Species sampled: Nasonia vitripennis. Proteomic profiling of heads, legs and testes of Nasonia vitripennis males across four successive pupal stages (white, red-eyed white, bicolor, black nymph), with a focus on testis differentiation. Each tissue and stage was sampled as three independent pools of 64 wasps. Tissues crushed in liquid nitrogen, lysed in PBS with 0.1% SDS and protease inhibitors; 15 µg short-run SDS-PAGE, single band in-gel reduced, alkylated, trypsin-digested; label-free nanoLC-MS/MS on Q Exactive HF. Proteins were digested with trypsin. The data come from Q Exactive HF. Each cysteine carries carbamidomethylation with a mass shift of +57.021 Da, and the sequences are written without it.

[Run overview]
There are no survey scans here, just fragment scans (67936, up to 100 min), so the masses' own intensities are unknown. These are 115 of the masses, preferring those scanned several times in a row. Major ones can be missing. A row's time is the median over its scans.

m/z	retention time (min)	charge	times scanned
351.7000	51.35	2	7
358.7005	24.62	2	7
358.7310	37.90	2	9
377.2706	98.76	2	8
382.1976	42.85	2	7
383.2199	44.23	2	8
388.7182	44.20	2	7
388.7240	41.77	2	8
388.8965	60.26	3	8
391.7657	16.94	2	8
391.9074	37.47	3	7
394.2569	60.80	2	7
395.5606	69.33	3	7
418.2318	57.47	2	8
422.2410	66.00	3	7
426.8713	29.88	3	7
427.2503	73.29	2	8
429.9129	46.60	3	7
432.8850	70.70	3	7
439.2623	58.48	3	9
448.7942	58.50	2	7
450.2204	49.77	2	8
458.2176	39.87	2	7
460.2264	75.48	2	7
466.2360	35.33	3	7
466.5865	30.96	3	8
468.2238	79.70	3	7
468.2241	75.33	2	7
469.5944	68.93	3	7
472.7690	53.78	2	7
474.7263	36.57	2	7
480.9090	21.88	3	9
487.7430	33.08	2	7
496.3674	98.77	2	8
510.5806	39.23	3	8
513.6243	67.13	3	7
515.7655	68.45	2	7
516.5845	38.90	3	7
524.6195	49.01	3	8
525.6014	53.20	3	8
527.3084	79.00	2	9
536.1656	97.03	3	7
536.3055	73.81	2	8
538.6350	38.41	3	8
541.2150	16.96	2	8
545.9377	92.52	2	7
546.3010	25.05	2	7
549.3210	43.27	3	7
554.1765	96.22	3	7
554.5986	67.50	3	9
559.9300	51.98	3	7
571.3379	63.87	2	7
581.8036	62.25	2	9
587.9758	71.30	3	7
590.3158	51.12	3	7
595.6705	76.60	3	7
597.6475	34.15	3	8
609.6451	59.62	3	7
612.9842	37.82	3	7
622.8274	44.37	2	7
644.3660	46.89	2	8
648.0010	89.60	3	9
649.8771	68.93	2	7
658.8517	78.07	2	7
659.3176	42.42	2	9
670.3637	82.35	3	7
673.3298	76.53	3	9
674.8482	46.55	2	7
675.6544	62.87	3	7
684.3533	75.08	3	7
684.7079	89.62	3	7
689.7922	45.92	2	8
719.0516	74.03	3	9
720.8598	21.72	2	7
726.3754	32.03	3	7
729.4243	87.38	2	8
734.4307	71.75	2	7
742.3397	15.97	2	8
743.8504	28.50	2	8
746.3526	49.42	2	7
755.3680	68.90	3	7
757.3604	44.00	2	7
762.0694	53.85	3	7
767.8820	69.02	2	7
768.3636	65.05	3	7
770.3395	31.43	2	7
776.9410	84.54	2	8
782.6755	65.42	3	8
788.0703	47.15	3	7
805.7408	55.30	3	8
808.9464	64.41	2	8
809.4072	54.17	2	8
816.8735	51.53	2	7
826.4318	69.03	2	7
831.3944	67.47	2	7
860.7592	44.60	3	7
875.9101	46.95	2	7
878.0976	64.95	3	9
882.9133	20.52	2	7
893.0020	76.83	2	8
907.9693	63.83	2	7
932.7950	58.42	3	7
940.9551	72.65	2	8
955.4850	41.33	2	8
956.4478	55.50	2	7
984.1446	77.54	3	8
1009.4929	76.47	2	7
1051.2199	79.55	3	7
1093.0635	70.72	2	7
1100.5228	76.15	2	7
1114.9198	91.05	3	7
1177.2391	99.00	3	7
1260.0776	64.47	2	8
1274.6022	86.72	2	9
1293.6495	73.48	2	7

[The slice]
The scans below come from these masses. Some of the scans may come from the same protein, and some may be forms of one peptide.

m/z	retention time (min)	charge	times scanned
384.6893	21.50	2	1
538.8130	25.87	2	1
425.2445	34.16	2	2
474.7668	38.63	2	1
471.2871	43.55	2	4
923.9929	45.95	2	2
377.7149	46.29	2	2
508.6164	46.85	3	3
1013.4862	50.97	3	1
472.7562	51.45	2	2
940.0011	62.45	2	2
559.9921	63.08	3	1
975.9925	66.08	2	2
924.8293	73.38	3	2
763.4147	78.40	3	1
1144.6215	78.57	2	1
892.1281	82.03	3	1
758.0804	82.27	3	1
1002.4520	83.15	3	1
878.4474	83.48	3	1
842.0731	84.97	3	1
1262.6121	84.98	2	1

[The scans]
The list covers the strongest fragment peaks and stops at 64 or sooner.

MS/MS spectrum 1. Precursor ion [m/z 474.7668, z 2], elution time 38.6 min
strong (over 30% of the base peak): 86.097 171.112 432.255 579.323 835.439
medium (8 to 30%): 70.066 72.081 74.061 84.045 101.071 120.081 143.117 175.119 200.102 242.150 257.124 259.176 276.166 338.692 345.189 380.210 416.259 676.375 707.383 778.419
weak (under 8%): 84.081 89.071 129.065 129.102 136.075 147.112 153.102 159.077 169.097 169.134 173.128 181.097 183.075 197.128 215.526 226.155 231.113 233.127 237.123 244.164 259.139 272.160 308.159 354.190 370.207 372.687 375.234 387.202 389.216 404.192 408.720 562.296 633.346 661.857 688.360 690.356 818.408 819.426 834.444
Assignments: 175.119 [y1 +R], 276.166 [y2 +T], 375.234 [y3 +V], 432.255 [y4 +G], 579.323 [y5 +F], 707.383 [y6 +Q], 354.190 [y6++], 778.419 [y7 +A], 835.439 [y8 +G], 171.112 [b2 +LG], 242.150 [b3 +A], 370.207 [b4 +Q], 259.139 [y2-NH3], 562.296 [y5-NH3], 690.356 [y6-NH3], 345.189 [y6-H2O++], 818.408 [y8-NH3], 153.102 [b2-H2O], 143.117 [a2], 129.065 [int GA], 200.102 [int AQ], 257.124 [int GAQ], 404.192 [int GAQF], 72.081 [immonium V], 74.061 [immonium T], 84.045 [immonium Q-NH3], 86.097 [immonium L/I], 101.071 [immonium Q], 120.081 [immonium F]
Rank 1: LGAQFGVTR
Confidence in the match: near certain
Another precursor seems to contribute: LGTPYLQR, charge 2, m/z 474.27; its peaks: 272.160 [b3], 416.259 [y3], 676.375 [y5], 834.444 [y7]

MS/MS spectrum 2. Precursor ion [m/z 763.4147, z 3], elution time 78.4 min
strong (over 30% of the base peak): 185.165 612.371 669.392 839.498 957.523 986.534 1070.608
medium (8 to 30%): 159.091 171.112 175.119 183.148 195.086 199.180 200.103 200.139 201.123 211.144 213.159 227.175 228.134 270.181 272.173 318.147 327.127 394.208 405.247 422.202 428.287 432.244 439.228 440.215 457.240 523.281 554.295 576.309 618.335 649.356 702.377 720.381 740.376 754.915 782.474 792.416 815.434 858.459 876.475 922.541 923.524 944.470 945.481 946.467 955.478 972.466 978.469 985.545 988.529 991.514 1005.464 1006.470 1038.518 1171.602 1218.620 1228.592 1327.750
Assignments: 428.287 [y4], 612.371 [y6 +PS], 669.392 [y7 +G], 782.474 [y8 +I], 839.498 [y9 +G], 986.534 [y10 +M[+15.9949]], 649.356 [y13++ +PTI], 213.159 [b2 +LV], 270.181 [b3 +G], 720.381 [b7], 876.475 [b9 +GV], 991.514 [b10 +D], 702.377 [b7-H2O], 858.459 [b9-H2O], 1171.602 [b12-H2O], 185.165 [a2], 228.134 [int GIG], 318.147 [int IM[+15.9949]G]
Rank 1: LVGYSTVGVDPTIM[+15.9949]GIGPSPAIK
Confidence in the match: near certain
Another precursor seems to contribute: QAGSILPDVDTLVAK, charge 2, m/z 763.93; its peaks: 200.103 [b2], 457.240 [b5], 957.523 [y9], 1070.608 [y10], 1327.750 [y13]

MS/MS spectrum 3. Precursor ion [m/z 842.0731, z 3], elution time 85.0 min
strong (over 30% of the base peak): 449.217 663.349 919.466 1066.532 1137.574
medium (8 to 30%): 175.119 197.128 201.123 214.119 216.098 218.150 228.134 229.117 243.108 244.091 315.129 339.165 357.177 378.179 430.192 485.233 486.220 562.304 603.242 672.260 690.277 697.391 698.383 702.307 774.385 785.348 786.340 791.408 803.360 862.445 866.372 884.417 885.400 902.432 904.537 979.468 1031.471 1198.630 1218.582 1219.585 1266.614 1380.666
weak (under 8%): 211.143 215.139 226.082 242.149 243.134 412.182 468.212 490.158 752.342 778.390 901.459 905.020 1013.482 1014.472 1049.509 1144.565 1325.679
Assignments: 218.150 [y2 +AK], 378.179 [y3 +C], 449.217 [y4 +A], 562.304 [y5 +L], 663.349 [y6 +T], 791.408 [y7 +Q], 862.445 [y8 +A], 919.466 [y9 +G], 1066.532 [y10 +F], 1137.574 [y11 +A], 1266.614 [y12 +E], 1380.666 [y13 +N], 201.123 [b2 +SL], 430.192 [b4 +ND], 690.277 [b6 +ME], 803.360 [b7 +L], 902.432 [b8 +V], 1031.471 [b9 +E], 1144.565 [b10 +I], 774.385 [y7-NH3], 901.459 [y9-H2O], 1049.509 [y10-NH3], 412.182 [b4-H2O], 672.260 [b6-H2O], 785.348 [b7-H2O], 786.340 [b7-NH3], 884.417 [b8-H2O], 885.400 [b8-NH3], 197.128 [int TL-H2O], 215.139 [int TL], 216.098 [int NE-CO], 226.082 [int NE-H2O], 228.134 [int LN], 229.117 [int VE], 243.134 [int EL], 244.091 [int NE], 315.129 [int NEA], 339.165 [int EIN-H2O], 357.177 [int EIN], 486.220 [int EINE], 490.158 [int NDME]
Rank 1: SLNDMELVEINEAFGAQTLACAK
Confidence in the match: near certain

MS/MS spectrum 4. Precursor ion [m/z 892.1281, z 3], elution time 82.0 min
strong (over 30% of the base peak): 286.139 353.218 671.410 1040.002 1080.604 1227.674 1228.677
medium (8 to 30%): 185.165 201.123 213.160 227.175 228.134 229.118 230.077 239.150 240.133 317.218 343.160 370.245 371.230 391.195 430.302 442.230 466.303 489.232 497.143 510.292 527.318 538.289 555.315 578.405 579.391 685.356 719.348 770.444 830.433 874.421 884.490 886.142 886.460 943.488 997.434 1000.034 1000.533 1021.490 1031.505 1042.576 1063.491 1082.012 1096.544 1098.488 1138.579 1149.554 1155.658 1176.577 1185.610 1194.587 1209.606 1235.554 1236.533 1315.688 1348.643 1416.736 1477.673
Assignments: 317.218 [y3 +LGK], 671.410 [y6 +PKE], 1042.576 [y9 +EEI], 1155.658 [y10 +L], 1315.688 [y11 +C], 1416.736 [y12 +T], 886.460 [y15++ +INQ], 943.488 [y16++ +N], 1000.034 [y17++ +L], 1138.579 [y19++ +NY], 229.118 [b2 +LD], 286.139 [b3 +G], 201.123 [a2], 353.218 [int KEL-H2O], 371.230 [int KEL], 391.195 [int INY], 1000.533 [y17++ isotope]
Rank 1: LDGINYLNINQTCLEEIPKELGK
Confidence in the match: near certain

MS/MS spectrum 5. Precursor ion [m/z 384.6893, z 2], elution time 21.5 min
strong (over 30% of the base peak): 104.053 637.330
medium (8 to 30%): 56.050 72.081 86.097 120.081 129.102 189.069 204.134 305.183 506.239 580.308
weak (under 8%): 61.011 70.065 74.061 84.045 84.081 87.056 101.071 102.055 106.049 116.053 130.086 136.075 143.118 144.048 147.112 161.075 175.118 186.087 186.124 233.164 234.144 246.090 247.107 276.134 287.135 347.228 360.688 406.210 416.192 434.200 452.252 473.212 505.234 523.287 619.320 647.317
Assignments: 147.112 [y1 +K], 204.134 [y2 +G], 305.183 [y3 +T], 452.252 [y4 +F], 523.287 [y5 +A], 580.308 [y6 +G], 637.330 [y7 +G], 189.069 [b2 +MG], 246.090 [b3 +G], 129.102 [y1-H2O], 130.086 [y1-NH3], 186.124 [y2-H2O], 619.320 [y7-H2O], 161.075 [a2], 186.087 [int GGA], 276.134 [int GAF], 74.061 [immonium T], 84.081 [immonium K-NH3], 104.053 [immonium M], 120.081 [immonium F]
Rank 1: MGGAFTGK
Confidence in the match: near certain

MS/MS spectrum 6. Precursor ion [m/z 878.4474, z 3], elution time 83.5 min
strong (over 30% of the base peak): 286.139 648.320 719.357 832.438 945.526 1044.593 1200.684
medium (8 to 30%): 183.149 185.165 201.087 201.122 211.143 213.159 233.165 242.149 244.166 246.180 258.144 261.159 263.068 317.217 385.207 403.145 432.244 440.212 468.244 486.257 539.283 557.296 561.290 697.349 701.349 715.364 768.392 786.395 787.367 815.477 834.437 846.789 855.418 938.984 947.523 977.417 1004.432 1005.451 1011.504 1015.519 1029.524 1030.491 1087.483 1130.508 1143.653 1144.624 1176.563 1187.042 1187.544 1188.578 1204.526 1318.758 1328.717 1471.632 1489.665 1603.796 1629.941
Assignments: 246.180 [y2 +VK], 317.217 [y3 +A], 432.244 [y4 +D], 561.290 [y5 +E], 648.320 [y6 +S], 719.357 [y7 +A], 832.438 [y8 +L], 945.526 [y9 +I], 1044.593 [y10 +V], 1143.653 [y11 +V], 1200.684 [y12 +G], 1603.796 [y16], 286.139 [b3 +DGL], 385.207 [b4 +V], 486.257 [b5 +T], 557.296 [b6 +A], 715.364 [b8 +GT], 786.395 [b9 +A], 1029.524 [b12 +SGV], 1489.665 [b17], 701.349 [y7-H2O], 468.244 [b5-H2O], 539.283 [b6-H2O], 697.349 [b8-H2O], 768.392 [b9-H2O], 855.418 [b10-H2O], 1011.504 [b12-H2O], 1471.632 [b17-H2O], 258.144 [a3], 185.165 [int LV-CO], 201.122 [int VT], 213.159 [int LV], 403.145 [int ASED]
Rank 1: DGLVTAGTASGVCDGAGVVILASEDAVK picked at isotope +1
Confidence in the match: near certain

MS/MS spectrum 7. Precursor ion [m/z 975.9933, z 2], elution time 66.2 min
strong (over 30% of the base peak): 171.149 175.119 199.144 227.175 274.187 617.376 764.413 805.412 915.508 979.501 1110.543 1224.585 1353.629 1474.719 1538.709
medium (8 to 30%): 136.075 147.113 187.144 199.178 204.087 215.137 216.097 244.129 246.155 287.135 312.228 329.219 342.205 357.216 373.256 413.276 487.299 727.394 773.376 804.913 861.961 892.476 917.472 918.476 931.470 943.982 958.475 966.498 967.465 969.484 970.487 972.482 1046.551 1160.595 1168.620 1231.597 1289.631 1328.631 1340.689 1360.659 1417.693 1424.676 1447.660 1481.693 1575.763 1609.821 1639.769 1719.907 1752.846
Assignments: 175.119 [y1 +R], 274.187 [y2 +V], 373.256 [y3 +V], 617.376 [y5 +PF], 764.413 [y6 +M[+15.9949]], 892.476 [y7 +Q], 979.501 [y8 +S], 1110.543 [y9 +M], 1224.585 [y10 +N], 1353.629 [y11 +E], 1424.676 [y12 +A], 1481.693 [y13 +G], 1538.709 [y14 +G], 1639.769 [y15 +T], 1752.846 [y16 +L], 199.144 [b2 +VV], 312.228 [b3 +L], 413.276 [b4 +T], 727.394 [b8], 972.482 [b10 +NM], 915.508 [y8-CH4SO], 1046.551 [y9-CH4SO], 1160.595 [y10-CH4SO], 1289.631 [y11-CH4SO], 1360.659 [y12-CH4SO], 1417.693 [y13-CH4SO], 1474.719 [y14-CH4SO], 1575.763 [y15-CH4SO], 171.149 [a2], 187.144 [int LT-CO], 215.137 [int LT], 216.097 [int SQ], 287.135 [int TGGA]
Rank 1: VVLTGGAENMSQM[+15.9949]PFVVR
Confidence in the match: near certain

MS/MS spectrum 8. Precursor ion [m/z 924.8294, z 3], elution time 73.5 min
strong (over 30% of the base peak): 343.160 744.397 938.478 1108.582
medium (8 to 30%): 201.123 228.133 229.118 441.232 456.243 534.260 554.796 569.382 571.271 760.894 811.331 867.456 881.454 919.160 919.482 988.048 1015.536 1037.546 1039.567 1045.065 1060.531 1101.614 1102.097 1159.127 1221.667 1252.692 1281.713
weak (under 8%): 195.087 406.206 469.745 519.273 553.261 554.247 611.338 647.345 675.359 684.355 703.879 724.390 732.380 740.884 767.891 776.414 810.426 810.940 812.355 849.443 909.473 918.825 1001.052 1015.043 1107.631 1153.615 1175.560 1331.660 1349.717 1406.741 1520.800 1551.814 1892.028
Assignments: 406.206 [y4], 534.260 [y6 +GA], 647.345 [y7 +L], 744.397 [y8 +P], 881.454 [y9 +H], 441.232 [y9++], 938.478 [y10 +G], 469.745 [y10++], 1037.546 [y11 +V], 519.273 [y11++], 1108.582 [y12 +A], 554.796 [y12++], 1221.667 [y13 +I], 611.338 [y13++], 1349.717 [y15 +GA], 675.359 [y15++], 1406.741 [y16 +G], 703.879 [y16++], 1520.800 [y17 +N], 760.894 [y17++], 810.426 [y18++ +V], 867.456 [y19++ +N], 988.048 [y21++ +KL], 1045.065 [y22++ +N], 1101.614 [y23++ +I], 1159.127 [y24++ +D], 229.118 [b2 +DL], 343.160 [b3 +N], 456.243 [b4 +L], 571.271 [b5 +D], 684.355 [b6 +I], 1039.567 [b9 +NKL], 1153.615 [b10 +N], 1252.692 [b11 +V], 740.884 [b14++ +NGG], 1551.814 [b15 +A], 776.414 [b15++], 1892.028 [b19], 1015.043 [b20++ +H], 553.261 [b5-H2O], 554.247 [b5-NH3], 909.473 [b8-NH3], 732.380 [b14-NH3++], 767.891 [b15-NH3++], 201.123 [a2], 918.825 [prec-H2O+++], 919.160 [prec-NH3+++], 195.087 [int GH], 228.133 [int LN], 1015.536 [b20++ isotope]
Rank 1: DLNLDINKLNVNGGAIAVGHPLGASGSR
Confidence in the match: near certain

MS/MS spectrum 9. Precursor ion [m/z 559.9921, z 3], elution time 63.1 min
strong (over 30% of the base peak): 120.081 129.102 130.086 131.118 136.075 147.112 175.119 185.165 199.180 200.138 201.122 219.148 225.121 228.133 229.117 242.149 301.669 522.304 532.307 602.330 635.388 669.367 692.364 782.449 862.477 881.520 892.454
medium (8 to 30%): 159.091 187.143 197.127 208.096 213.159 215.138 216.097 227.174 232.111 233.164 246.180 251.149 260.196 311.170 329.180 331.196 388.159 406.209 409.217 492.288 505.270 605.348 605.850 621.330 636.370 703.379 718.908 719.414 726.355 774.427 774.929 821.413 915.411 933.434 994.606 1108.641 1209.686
Assignments: 147.112 [y1 +K], 260.196 [y2 +I], 532.307 [y5 +SNA], 669.367 [y6 +H], 782.449 [y7 +L], 881.520 [y8 +V], 994.606 [y9 +L], 1108.641 [y10 +N], 1209.686 [y11 +T], 605.348 [y11++], 718.908 [y13++ +NL], 242.149 [b2 +LQ], 129.102 [y1-H2O], 130.086 [y1-NH3], 774.427 [y14-NH3++], 225.121 [b2-NH3], 311.170 [int NLT-H2O], 329.180 [int NLT], 605.850 [y11++ isotope], 719.414 [y13++ isotope], 774.929 [y14-NH3++ isotope]
Rank 1: LQNLTNLVLHSNAIK
Confidence in the match: near certain
Another precursor seems to contribute: TGHLLLIDDTPVCVK, charge 3, m/z 560.97; its peaks: 246.180 [y2], 406.209 [y3], 409.217 [b4], 522.304 [b5], 602.330 [y5], 635.388 [b6], 703.379 [y6], 933.434 [y8]

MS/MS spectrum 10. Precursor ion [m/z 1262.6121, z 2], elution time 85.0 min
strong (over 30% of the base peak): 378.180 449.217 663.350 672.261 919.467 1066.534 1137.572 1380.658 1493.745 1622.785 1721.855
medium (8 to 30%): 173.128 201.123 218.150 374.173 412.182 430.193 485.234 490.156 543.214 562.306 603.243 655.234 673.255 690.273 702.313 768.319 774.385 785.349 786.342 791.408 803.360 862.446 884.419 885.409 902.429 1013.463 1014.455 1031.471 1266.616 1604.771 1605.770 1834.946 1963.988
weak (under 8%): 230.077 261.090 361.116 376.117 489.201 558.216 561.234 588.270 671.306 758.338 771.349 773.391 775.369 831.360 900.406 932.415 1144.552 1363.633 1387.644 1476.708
Same neutral mass as scan 3, at another charge and at about the same time. The peaks in common include scan 3's y6, y7, y8, y9, y10, y11, y12 and y13.
Assignments: 218.150 [y2 +AK], 378.180 [y3 +C], 449.217 [y4 +A], 562.306 [y5 +L], 663.350 [y6 +T], 791.408 [y7 +Q], 862.446 [y8 +A], 919.467 [y9 +G], 1066.534 [y10 +F], 1137.572 [y11 +A], 1266.616 [y12 +E], 1380.658 [y13 +N], 1493.745 [y14 +I], 1622.785 [y15 +E], 1721.855 [y16 +V], 1834.946 [y17 +L], 1963.988 [y18 +E], 201.123 [b2 +SL], 430.193 [b4 +ND], 561.234 [b5 +M], 690.273 [b6 +E], 803.360 [b7 +L], 902.429 [b8 +V], 1031.471 [b9 +E], 1144.552 [b10 +I], 1387.644 [b12 +NE], 773.391 [y7-H2O], 774.385 [y7-NH3], 1363.633 [y13-NH3], 1476.708 [y14-NH3], 1604.771 [y15-H2O], 412.182 [b4-H2O], 672.261 [b6-H2O], 673.255 [b6-NH3], 785.349 [b7-H2O], 786.342 [b7-NH3], 884.419 [b8-H2O], 885.409 [b8-NH3], 1013.463 [b9-H2O], 173.128 [a2], 775.369 [a7], 230.077 [int ND], 261.090 [int ME], 361.116 [int NDM], 374.173 [int MEL], 376.117 [int DME], 489.201 [int DMEL], 1605.770 [y15-H2O isotope]
Rank 1: SLNDMELVEINEAFGAQTLACAK
Confidence in the match: near certain

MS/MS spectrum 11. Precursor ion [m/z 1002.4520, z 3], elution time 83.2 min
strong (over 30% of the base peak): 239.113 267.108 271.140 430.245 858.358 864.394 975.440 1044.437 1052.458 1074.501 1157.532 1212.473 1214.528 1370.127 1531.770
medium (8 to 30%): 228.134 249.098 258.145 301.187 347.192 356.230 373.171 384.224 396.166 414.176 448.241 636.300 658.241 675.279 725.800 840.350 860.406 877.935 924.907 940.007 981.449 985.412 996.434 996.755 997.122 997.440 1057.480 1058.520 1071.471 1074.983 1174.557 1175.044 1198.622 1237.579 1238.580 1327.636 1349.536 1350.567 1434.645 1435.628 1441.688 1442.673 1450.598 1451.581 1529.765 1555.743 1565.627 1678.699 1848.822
Assignments: 347.192 [y3 +AEK], 448.241 [y4 +T], 636.300 [y6 +GM], 864.394 [y8 +PM], 1052.458 [y10 +GM], 1212.473 [y11 +C], 1349.536 [y12 +H], 675.279 [y12++], 1450.598 [y13 +T], 725.800 [y13++], 1565.627 [y14 +D], 1678.699 [y15 +L], 1848.822 [y17 +GL], 924.907 [y17++], 981.449 [y18++ +L], 1074.501 [y19++ +W], 1174.557 [y21++ +SL], 1370.127 [y24++ +FED], 1434.645 [y25++ +E], 267.108 [b2 +HE], 414.176 [b3 +F], 658.241 [b5 +ED], 858.358 [b7 +SL], 1044.437 [b8 +W], 1157.532 [b9 +L], 1214.528 [b10 +G], 1327.636 [b11 +L], 1555.743 [b13 +LD], 1071.471 [b18++], 258.145 [y2-H2O], 249.098 [b2-H2O], 396.166 [b3-H2O], 840.350 [b7-H2O], 239.113 [a2], 996.434 [prec-H2O+++], 996.755 [prec-NH3+++]
Rank 1: HEFEDSLWLGLLDTHCGMPMGMTAEK
Confidence in the match: near certain

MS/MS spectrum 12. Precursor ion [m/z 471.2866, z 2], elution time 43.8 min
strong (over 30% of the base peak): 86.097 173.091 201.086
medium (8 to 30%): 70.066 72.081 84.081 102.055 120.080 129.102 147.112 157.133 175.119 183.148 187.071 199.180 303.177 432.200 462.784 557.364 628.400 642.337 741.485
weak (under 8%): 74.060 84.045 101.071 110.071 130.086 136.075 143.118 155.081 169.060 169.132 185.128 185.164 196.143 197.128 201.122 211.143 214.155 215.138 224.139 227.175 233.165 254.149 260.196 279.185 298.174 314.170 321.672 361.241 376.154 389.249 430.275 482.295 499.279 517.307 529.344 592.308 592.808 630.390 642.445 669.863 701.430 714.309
Assignments: 147.112 [y1 +K], 260.196 [y2 +L], 361.241 [y3 +T], 557.364 [y5 +PV], 279.185 [y5++], 628.400 [y6 +A], 741.485 [y7 +I], 201.086 [b2 +AE], 314.170 [b3 +I], 129.102 [y1-H2O], 130.086 [y1-NH3], 173.091 [a2], 157.133 [int IA-CO], 169.132 [int PV-CO], 185.128 [int IA], 197.128 [int PV], 201.122 [int VT], 215.138 [int TL], 298.174 [int PVT], 70.066 [immonium P], 72.081 [immonium V], 74.060 [immonium T], 84.045 [immonium E-H2O], 84.081 [immonium K-NH3], 86.097 [immonium L/I], 102.055 [immonium E]
Rank 1: AEIAPVTLK
Confidence in the match: near certain

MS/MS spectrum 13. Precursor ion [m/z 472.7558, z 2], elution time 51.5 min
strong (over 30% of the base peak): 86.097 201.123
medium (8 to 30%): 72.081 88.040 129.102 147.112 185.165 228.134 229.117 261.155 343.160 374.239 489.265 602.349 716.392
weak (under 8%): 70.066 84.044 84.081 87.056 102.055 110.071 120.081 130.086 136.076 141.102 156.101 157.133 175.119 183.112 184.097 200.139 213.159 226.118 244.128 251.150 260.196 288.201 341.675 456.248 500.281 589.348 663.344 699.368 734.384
Compared with scan 8, this peptide measures about 1827.97 Da lighter. Recurring here: that scan's b2, b3 and b4.
Assignments: 147.112 [y1 +K], 261.155 [y2 +N], 374.239 [y3 +I], 489.265 [y4 +D], 602.349 [y5 +L], 716.392 [y6 +N], 229.117 [b2 +DL], 343.160 [b3 +N], 456.248 [b4 +L], 129.102 [y1-H2O], 130.086 [y1-NH3], 244.128 [y2-NH3], 699.368 [y6-NH3], 88.040 [a1], 201.123 [a2], 200.139 [int LN-CO], 228.134 [int LN], 84.081 [immonium K-NH3], 86.097 [immonium L/I], 87.056 [immonium N]
Rank 1: DLNLDINK
Confidence in the match: near certain

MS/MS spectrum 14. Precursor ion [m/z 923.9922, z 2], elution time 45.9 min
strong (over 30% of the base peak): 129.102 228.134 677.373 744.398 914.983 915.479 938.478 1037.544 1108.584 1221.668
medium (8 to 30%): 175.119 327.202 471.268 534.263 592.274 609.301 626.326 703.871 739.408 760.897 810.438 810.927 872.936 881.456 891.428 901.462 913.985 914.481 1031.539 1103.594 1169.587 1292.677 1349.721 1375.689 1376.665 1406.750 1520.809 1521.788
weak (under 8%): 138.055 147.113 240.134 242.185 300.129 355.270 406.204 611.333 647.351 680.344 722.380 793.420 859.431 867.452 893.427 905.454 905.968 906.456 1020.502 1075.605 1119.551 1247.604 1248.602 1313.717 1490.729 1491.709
Against scan 8, this peptide measures about 925.50 Da lighter. Recurring here: scan 8's y12, y13, y13++, y15, y16, y16++, y17++ and y19++. Shifted by that mass: scan 8's b11 to 327.202 (b3 here), b15 to 626.326 (b7 here).
Assignments: 175.119 [y1 +R], 406.204 [y4 +SGS], 534.263 [y6 +GA], 647.351 [y7 +L], 744.398 [y8 +P], 881.456 [y9 +H], 938.478 [y10 +G], 1037.544 [y11 +V], 1108.584 [y12 +A], 1221.668 [y13 +I], 611.333 [y13++], 1349.721 [y15 +GA], 1406.750 [y16 +G], 703.871 [y16++], 760.897 [y17++ +N], 867.452 [y19++ +NV], 228.134 [b2 +LN], 327.202 [b3 +V], 626.326 [b7], 739.408 [b8 +I], 810.438 [b9 +A], 1103.594 [b12 +VGH], 1313.717 [b14 +PL], 793.420 [b18++], 609.301 [b7-NH3], 722.380 [b8-NH3], 677.373 [b15-NH3++], 1075.605 [a12], 914.983 [prec-H2O++], 915.479 [prec-NH3++], 300.129 [int NGGA]
Rank 1: LNVNGGAIAVGHPLGASGSR
Confidence in the match: very likely

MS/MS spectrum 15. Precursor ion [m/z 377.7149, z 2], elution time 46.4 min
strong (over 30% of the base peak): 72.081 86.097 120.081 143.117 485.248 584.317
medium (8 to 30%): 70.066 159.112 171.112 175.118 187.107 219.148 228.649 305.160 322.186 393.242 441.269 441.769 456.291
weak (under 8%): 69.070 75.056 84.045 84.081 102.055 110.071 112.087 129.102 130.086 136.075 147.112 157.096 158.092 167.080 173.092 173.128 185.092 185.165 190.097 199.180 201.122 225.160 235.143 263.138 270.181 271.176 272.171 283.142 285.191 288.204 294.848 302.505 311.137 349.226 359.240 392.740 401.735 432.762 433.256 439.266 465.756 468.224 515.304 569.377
Assignments: no assignments
Rank 1: unknown

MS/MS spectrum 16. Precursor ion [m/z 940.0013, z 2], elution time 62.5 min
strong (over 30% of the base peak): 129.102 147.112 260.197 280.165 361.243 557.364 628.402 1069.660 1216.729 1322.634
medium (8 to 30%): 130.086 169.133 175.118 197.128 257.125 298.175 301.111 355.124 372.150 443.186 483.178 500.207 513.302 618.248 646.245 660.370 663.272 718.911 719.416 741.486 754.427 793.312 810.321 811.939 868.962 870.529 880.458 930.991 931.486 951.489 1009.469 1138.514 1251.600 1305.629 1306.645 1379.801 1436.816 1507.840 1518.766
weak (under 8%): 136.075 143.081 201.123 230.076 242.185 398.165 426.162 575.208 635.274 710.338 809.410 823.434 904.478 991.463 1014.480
Against scan 12, the neutral mass is about 937.43 Da heavier. Recurring here: that scan's y1, y2, y3, y5, y6 and y7. Moved by the same mass: that scan's b2 to 1138.514 (b11 here), b3 to 1251.600 (b12 here).
Assignments: 147.112 [y1 +K], 260.197 [y2 +L], 361.243 [y3 +T], 557.364 [y5 +PV], 628.402 [y6 +A], 741.486 [y7 +I], 870.529 [y8 +E], 1069.660 [y10 +KA], 1216.729 [y11 +F], 1379.801 [y12 +Y], 1436.816 [y13 +G], 718.911 [y13++], 1507.840 [y14 +A], 754.427 [y14++], 811.939 [y15++ +D], 868.962 [y16++ +N], 904.478 [y17++ +A], 143.081 [b2 +AA], 257.125 [b3 +N], 372.150 [b4 +D], 443.186 [b5 +A], 500.207 [b6 +G], 663.272 [b7 +Y], 1009.469 [b10 +FKA], 1138.514 [b11 +E], 1251.600 [b12 +I], 1322.634 [b13 +A], 710.338 [b14++ +P], 1518.766 [b15 +V], 129.102 [y1-H2O], 130.086 [y1-NH3], 242.185 [y2-H2O], 355.124 [b4-NH3], 426.162 [b5-NH3], 483.178 [b6-NH3], 646.245 [b7-NH3], 793.312 [b8-NH3], 991.463 [b10-H2O], 635.274 [a7], 930.991 [prec-H2O++], 931.486 [prec-NH3++], 169.133 [int PV-CO], 197.128 [int PV], 201.123 [int VT], 230.076 [int ND], 280.165 [int PVT-H2O], 298.175 [int PVT], 301.111 [int AND], 136.075 [immonium Y], 719.416 [y13++ isotope]
Rank 1: AANDAGYFKAEIAPVTLK
Confidence in the match: near certain

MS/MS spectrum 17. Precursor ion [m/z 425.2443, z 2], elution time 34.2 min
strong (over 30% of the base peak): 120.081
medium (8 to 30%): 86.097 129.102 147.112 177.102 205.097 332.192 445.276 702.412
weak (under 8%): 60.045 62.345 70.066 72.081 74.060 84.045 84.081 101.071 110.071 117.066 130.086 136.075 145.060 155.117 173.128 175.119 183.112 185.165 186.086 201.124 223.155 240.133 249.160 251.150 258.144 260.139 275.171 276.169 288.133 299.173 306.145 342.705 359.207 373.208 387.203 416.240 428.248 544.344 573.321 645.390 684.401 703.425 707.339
Assignments: 147.112 [y1 +K], 275.171 [y2 +Q], 332.192 [y3 +G], 445.276 [y4 +L], 544.344 [y5 +V], 645.390 [y6 +T], 702.412 [y7 +G], 205.097 [b2 +FG], 306.145 [b3 +T], 129.102 [y1-H2O], 130.086 [y1-NH3], 258.144 [y2-NH3], 428.248 [y4-NH3], 684.401 [y7-H2O], 342.705 [y7-H2O++], 288.133 [b3-H2O], 387.203 [b4-H2O], 177.102 [a2], 416.240 [prec-H2O++], 173.128 [int TV-CO], 183.112 [int TV-H2O], 186.086 [int GQ], 201.124 [int TV], 299.173 [int LGQ], 72.081 [immonium V], 74.060 [immonium T], 84.045 [immonium Q-NH3], 84.081 [immonium K-NH3], 86.097 [immonium L/I], 101.071 [immonium Q], 120.081 [immonium F]
Rank 1: FGTVLGQK
Confidence in the match: near certain

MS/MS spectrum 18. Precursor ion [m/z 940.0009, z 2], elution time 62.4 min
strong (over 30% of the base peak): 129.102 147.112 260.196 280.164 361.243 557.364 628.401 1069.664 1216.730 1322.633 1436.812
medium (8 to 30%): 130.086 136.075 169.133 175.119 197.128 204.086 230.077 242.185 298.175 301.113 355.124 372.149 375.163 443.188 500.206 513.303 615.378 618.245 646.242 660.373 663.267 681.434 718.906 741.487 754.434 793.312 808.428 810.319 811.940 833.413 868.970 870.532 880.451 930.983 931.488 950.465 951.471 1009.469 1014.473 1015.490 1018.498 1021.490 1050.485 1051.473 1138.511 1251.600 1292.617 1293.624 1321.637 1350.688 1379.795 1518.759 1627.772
The same precursor as scan 16 and at about the same time. Recurring here: that scan's y10, y11, y12, y13, y13++, y14++, y15++ and y16++.
Assignments: 147.112 [y1 +K], 260.196 [y2 +L], 361.243 [y3 +T], 557.364 [y5 +PV], 628.401 [y6 +A], 741.487 [y7 +I], 870.532 [y8 +E], 1069.664 [y10 +KA], 1216.730 [y11 +F], 1379.795 [y12 +Y], 1436.812 [y13 +G], 718.906 [y13++], 754.434 [y14++ +A], 811.940 [y15++ +D], 868.970 [y16++ +N], 372.149 [b4], 443.188 [b5 +A], 500.206 [b6 +G], 663.267 [b7 +Y], 1009.469 [b10 +FKA], 1138.511 [b11 +E], 1251.600 [b12 +I], 1322.633 [b13 +A], 1518.759 [b15 +PV], 129.102 [y1-H2O], 130.086 [y1-NH3], 242.185 [y2-H2O], 355.124 [b4-NH3], 646.242 [b7-NH3], 793.312 [b8-NH3], 930.983 [prec-H2O++], 931.488 [prec-NH3++], 169.133 [int PV-CO], 197.128 [int PV], 230.077 [int ND], 280.164 [int PVT-H2O], 298.175 [int PVT], 301.113 [int AND], 136.075 [immonium Y]
Rank 1: AANDAGYFKAEIAPVTLK
Confidence in the match: near certain

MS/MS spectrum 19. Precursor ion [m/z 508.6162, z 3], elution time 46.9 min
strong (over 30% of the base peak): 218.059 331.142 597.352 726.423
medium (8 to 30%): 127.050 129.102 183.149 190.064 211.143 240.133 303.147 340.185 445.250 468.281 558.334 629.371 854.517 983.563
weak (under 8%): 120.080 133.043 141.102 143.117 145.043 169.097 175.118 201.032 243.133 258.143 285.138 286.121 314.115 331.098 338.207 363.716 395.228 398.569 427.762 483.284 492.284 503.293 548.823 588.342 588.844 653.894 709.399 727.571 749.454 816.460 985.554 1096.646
Assignments: 175.118 [y1 +R], 445.250 [y4 +GVN], 558.334 [y5 +L], 629.371 [y6 +A], 726.423 [y7 +P], 363.716 [y7++], 854.517 [y8 +K], 427.762 [y8++], 983.563 [y9 +E], 492.284 [y9++], 1096.646 [y10 +L], 548.823 [y10++], 597.352 [y11++ +P], 398.569 [y11+++], 653.894 [y12++ +I], 218.059 [b2 +CG], 331.142 [b3 +I], 709.399 [y7-NH3], 588.342 [y11-H2O++], 588.844 [y11-NH3++], 133.043 [a1], 190.064 [a2], 303.147 [a3], 141.102 [int PA-CO], 169.097 [int PA], 183.149 [int IP-CO], 211.143 [int IP], 240.133 [int EK-H2O], 243.133 [int LE], 258.143 [int EK], 340.185 [int PLE], 468.281 [int PLEK]
Rank 1: CGIPLEKPALGVNR
Confidence in the match: near certain

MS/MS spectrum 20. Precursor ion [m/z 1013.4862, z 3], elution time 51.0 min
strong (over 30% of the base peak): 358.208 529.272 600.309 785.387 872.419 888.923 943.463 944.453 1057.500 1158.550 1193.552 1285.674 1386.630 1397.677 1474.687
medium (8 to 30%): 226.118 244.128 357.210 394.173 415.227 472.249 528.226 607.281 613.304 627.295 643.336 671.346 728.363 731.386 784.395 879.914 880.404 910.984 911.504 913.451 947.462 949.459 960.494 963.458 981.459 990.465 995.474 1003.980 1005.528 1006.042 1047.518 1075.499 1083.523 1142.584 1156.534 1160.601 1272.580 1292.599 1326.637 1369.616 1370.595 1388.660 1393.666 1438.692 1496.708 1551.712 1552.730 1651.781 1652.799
Assignments: no assignments
Rank 1: unidentified
Several fragments fit a peptide of similar m/z: DKITTATSAASLYDNVNNTNASGGAAGGGPGGK, charge 3, m/z 1013.15; its peaks: 244.128 [b2], 358.208 [y4], 415.227 [y5], 472.249 [y6], 529.272 [y7], 600.309 [y8], 671.346 [y9], 785.387 [y11], 872.419 [y12], 943.463 [y13], 960.494 [b10], 1057.500 [y14], 1158.550 [y15], 1386.630 [y17]

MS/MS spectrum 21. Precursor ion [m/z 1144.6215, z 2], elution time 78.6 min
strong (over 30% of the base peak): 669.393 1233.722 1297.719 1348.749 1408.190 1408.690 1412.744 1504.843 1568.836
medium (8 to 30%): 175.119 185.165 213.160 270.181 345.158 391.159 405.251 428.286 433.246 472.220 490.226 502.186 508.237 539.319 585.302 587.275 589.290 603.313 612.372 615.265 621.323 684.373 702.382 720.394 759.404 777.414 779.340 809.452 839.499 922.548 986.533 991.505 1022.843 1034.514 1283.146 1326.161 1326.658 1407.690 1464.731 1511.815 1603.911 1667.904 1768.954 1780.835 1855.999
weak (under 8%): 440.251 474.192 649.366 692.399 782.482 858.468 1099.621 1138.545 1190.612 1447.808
Same neutral mass as scan 2, in a different charge state and at about the same time. Shared peaks include that scan's b10, y4, y6, y7, y8, y9, y10 and y13++.
Assignments: 428.286 [y4], 612.372 [y6 +PS], 669.393 [y7 +G], 782.482 [y8 +I], 839.499 [y9 +G], 986.533 [y10 +M[+15.9949]], 1099.621 [y11 +I], 1297.719 [y13 +PT], 649.366 [y13++], 1412.744 [y14 +D], 1511.815 [y15 +V], 1568.836 [y16 +G], 1667.904 [y17 +V], 1768.954 [y18 +T], 1855.999 [y19 +S], 213.160 [b2 +LV], 270.181 [b3 +G], 433.246 [b4 +Y], 621.323 [b6 +ST], 720.394 [b7 +V], 777.414 [b8 +G], 991.505 [b10 +VD], 1233.722 [y13-CH4SO], 1348.749 [y14-CH4SO], 1447.808 [y15-CH4SO], 1504.843 [y16-CH4SO], 1603.911 [y17-CH4SO], 603.313 [b6-H2O], 702.382 [b7-H2O], 759.404 [b8-H2O], 858.468 [b9-H2O], 185.165 [a2], 405.251 [a4], 692.399 [a7]
Rank 1: LVGYSTVGVDPTIM[+15.9949]GIGPSPAIK
Confidence in the match: very likely

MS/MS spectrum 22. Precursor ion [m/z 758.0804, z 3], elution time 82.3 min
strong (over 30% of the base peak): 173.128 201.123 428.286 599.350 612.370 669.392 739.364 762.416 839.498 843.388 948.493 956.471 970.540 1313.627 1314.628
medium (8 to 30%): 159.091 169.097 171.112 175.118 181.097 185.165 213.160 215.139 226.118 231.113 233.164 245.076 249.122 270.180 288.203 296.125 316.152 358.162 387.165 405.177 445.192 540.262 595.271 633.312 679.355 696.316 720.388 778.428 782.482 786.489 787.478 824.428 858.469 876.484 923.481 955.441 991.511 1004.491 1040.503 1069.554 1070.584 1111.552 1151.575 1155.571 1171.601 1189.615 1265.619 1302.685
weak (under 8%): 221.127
Compared with scan 2, this peptide measures about 16.00 Da lighter. The peaks in common include that scan's b7, b9, b10, y4, y6, y7, y8 and y9. Shifted by that mass: scan 2's y10 to 970.540.
Assignments: 428.286 [y4], 612.370 [y6 +PS], 669.392 [y7 +G], 782.482 [y8 +I], 839.498 [y9 +G], 970.540 [y10 +M], 213.160 [b2 +LV], 270.180 [b3 +G], 720.388 [b7], 876.484 [b9 +GV], 991.511 [b10 +D], 1189.615 [b12 +PT], 1302.685 [b13 +I], 858.469 [b9-H2O], 1171.601 [b12-H2O], 185.165 [a2]
Rank 1: LVGYSTVGVDPTIMGIGPSPAIK
Confidence in the match: near certain

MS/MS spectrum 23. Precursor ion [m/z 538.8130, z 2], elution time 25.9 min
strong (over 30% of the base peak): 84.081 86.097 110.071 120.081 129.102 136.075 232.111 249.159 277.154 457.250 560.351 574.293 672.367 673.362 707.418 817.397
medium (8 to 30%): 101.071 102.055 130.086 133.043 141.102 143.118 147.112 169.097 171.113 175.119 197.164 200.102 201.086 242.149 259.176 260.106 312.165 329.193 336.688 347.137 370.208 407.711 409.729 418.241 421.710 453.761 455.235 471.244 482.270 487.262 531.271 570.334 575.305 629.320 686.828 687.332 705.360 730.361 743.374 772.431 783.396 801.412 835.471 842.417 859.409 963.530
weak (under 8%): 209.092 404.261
Against scan 1, the neutral mass is about 128.09 Da heavier. The peaks in common include scan 1's b2, b3 and b4. Shifted by that mass, divided by the ion's charge: scan 1's y2 to 404.261 (y3 here), y4 to 560.351 (y5 here), y5 to 707.418 (y6 here), y6 to 835.471 (y7 here), y6++ to 418.241 (y7++ here).
Assignments: 147.112 [y1 +K], 404.261 [y3 +TR], 560.351 [y5 +GV], 707.418 [y6 +F], 835.471 [y7 +Q], 418.241 [y7++], 453.761 [y8++ +A], 963.530 [y9 +G], 482.270 [y9++], 171.113 [b2 +LG], 242.149 [b3 +A], 370.208 [b4 +Q], 574.293 [b6 +FG], 673.362 [b7 +V], 129.102 [y1-H2O], 130.086 [y1-NH3], 409.729 [y7-NH3++], 457.250 [b9-NH3++], 143.118 [a2], 84.081 [immonium K-NH3], 86.097 [immonium L/I], 101.071 [immonium Q], 120.081 [immonium F]
Rank 1: LGAQFGVTRK
Confidence in the match: near certain

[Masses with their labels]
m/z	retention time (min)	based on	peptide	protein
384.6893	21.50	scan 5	MGGAFTGK	Uncharacterized protein (A0A7M7GG25)
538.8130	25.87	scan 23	LGAQFGVTRK	Uncharacterized protein (A0A7M7GG25)
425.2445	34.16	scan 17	FGTVLGQK	Uncharacterized protein (A0A7M7GG25)
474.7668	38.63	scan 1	LGAQFGVTR	Uncharacterized protein (A0A7M7GG25)
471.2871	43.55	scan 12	AEIAPVTLK	Uncharacterized protein (A0A7M7GG25)
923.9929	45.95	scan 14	LNVNGGAIAVGHPLGASGSR	Uncharacterized protein (A0A7M7GG25)
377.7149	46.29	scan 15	not assigned	-
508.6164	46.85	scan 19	CGIPLEKPALGVNR	Uncharacterized protein (A0A7M7GG25)
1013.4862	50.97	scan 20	not assigned	-
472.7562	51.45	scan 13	DLNLDINK	Uncharacterized protein (A0A7M7GG25)
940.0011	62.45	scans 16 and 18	AANDAGYFKAEIAPVTLK	Uncharacterized protein (A0A7M7GG25)
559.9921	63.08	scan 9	LQNLTNLVLHSNAIK	B3/B4 tRNA-binding domain-containing protein (A0A7M7G709)
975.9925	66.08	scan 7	VVLTGGAENMSQM[+15.9949]PFVVR	Uncharacterized protein (A0A7M7GG25)
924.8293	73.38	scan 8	DLNLDINKLNVNGGAIAVGHPLGASGSR	Uncharacterized protein (A0A7M7GG25)
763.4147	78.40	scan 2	LVGYSTVGVDPTIM[+15.9949]GIGPSPAIK	Uncharacterized protein (A0A7M7GG25)
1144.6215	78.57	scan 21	LVGYSTVGVDPTIM[+15.9949]GIGPSPAIK	Uncharacterized protein (A0A7M7GG25)
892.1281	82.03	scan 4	LDGINYLNINQTCLEEIPKELGK	B3/B4 tRNA-binding domain-containing protein (A0A7M7G709)
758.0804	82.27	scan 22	LVGYSTVGVDPTIMGIGPSPAIK	Uncharacterized protein (A0A7M7GG25)
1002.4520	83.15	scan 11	HEFEDSLWLGLLDTHCGMPMGMTAEK	Uncharacterized protein (A0A7M7GG25)
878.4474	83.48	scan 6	DGLVTAGTASGVCDGAGVVILASEDAVK picked at isotope +1	Uncharacterized protein (A0A7M7GG25)
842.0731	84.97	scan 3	SLNDMELVEINEAFGAQTLACAK	Uncharacterized protein (A0A7M7GG25)
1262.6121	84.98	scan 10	SLNDMELVEINEAFGAQTLACAK	Uncharacterized protein (A0A7M7GG25)

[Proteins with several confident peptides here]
- Scans 1, 2, 3, 5, 6, 7, 8, 10, 11, 12, 13, 14, 16, 17, 18, 19, 21, 22 and 23: 15 peptides of Uncharacterized protein (100115937, A0A7M7GG25). These scans cover residues 21-28, 79-92, 115-132, 136-179, 194-211, 244-271, 281-303 and 312-362 of its 399 residues.
- Scans 4 and 9: 2 peptides of B3/B4 tRNA-binding domain-containing protein (100122893, A0A7M7G709). These scans cover residues 42-79 of its 529 residues.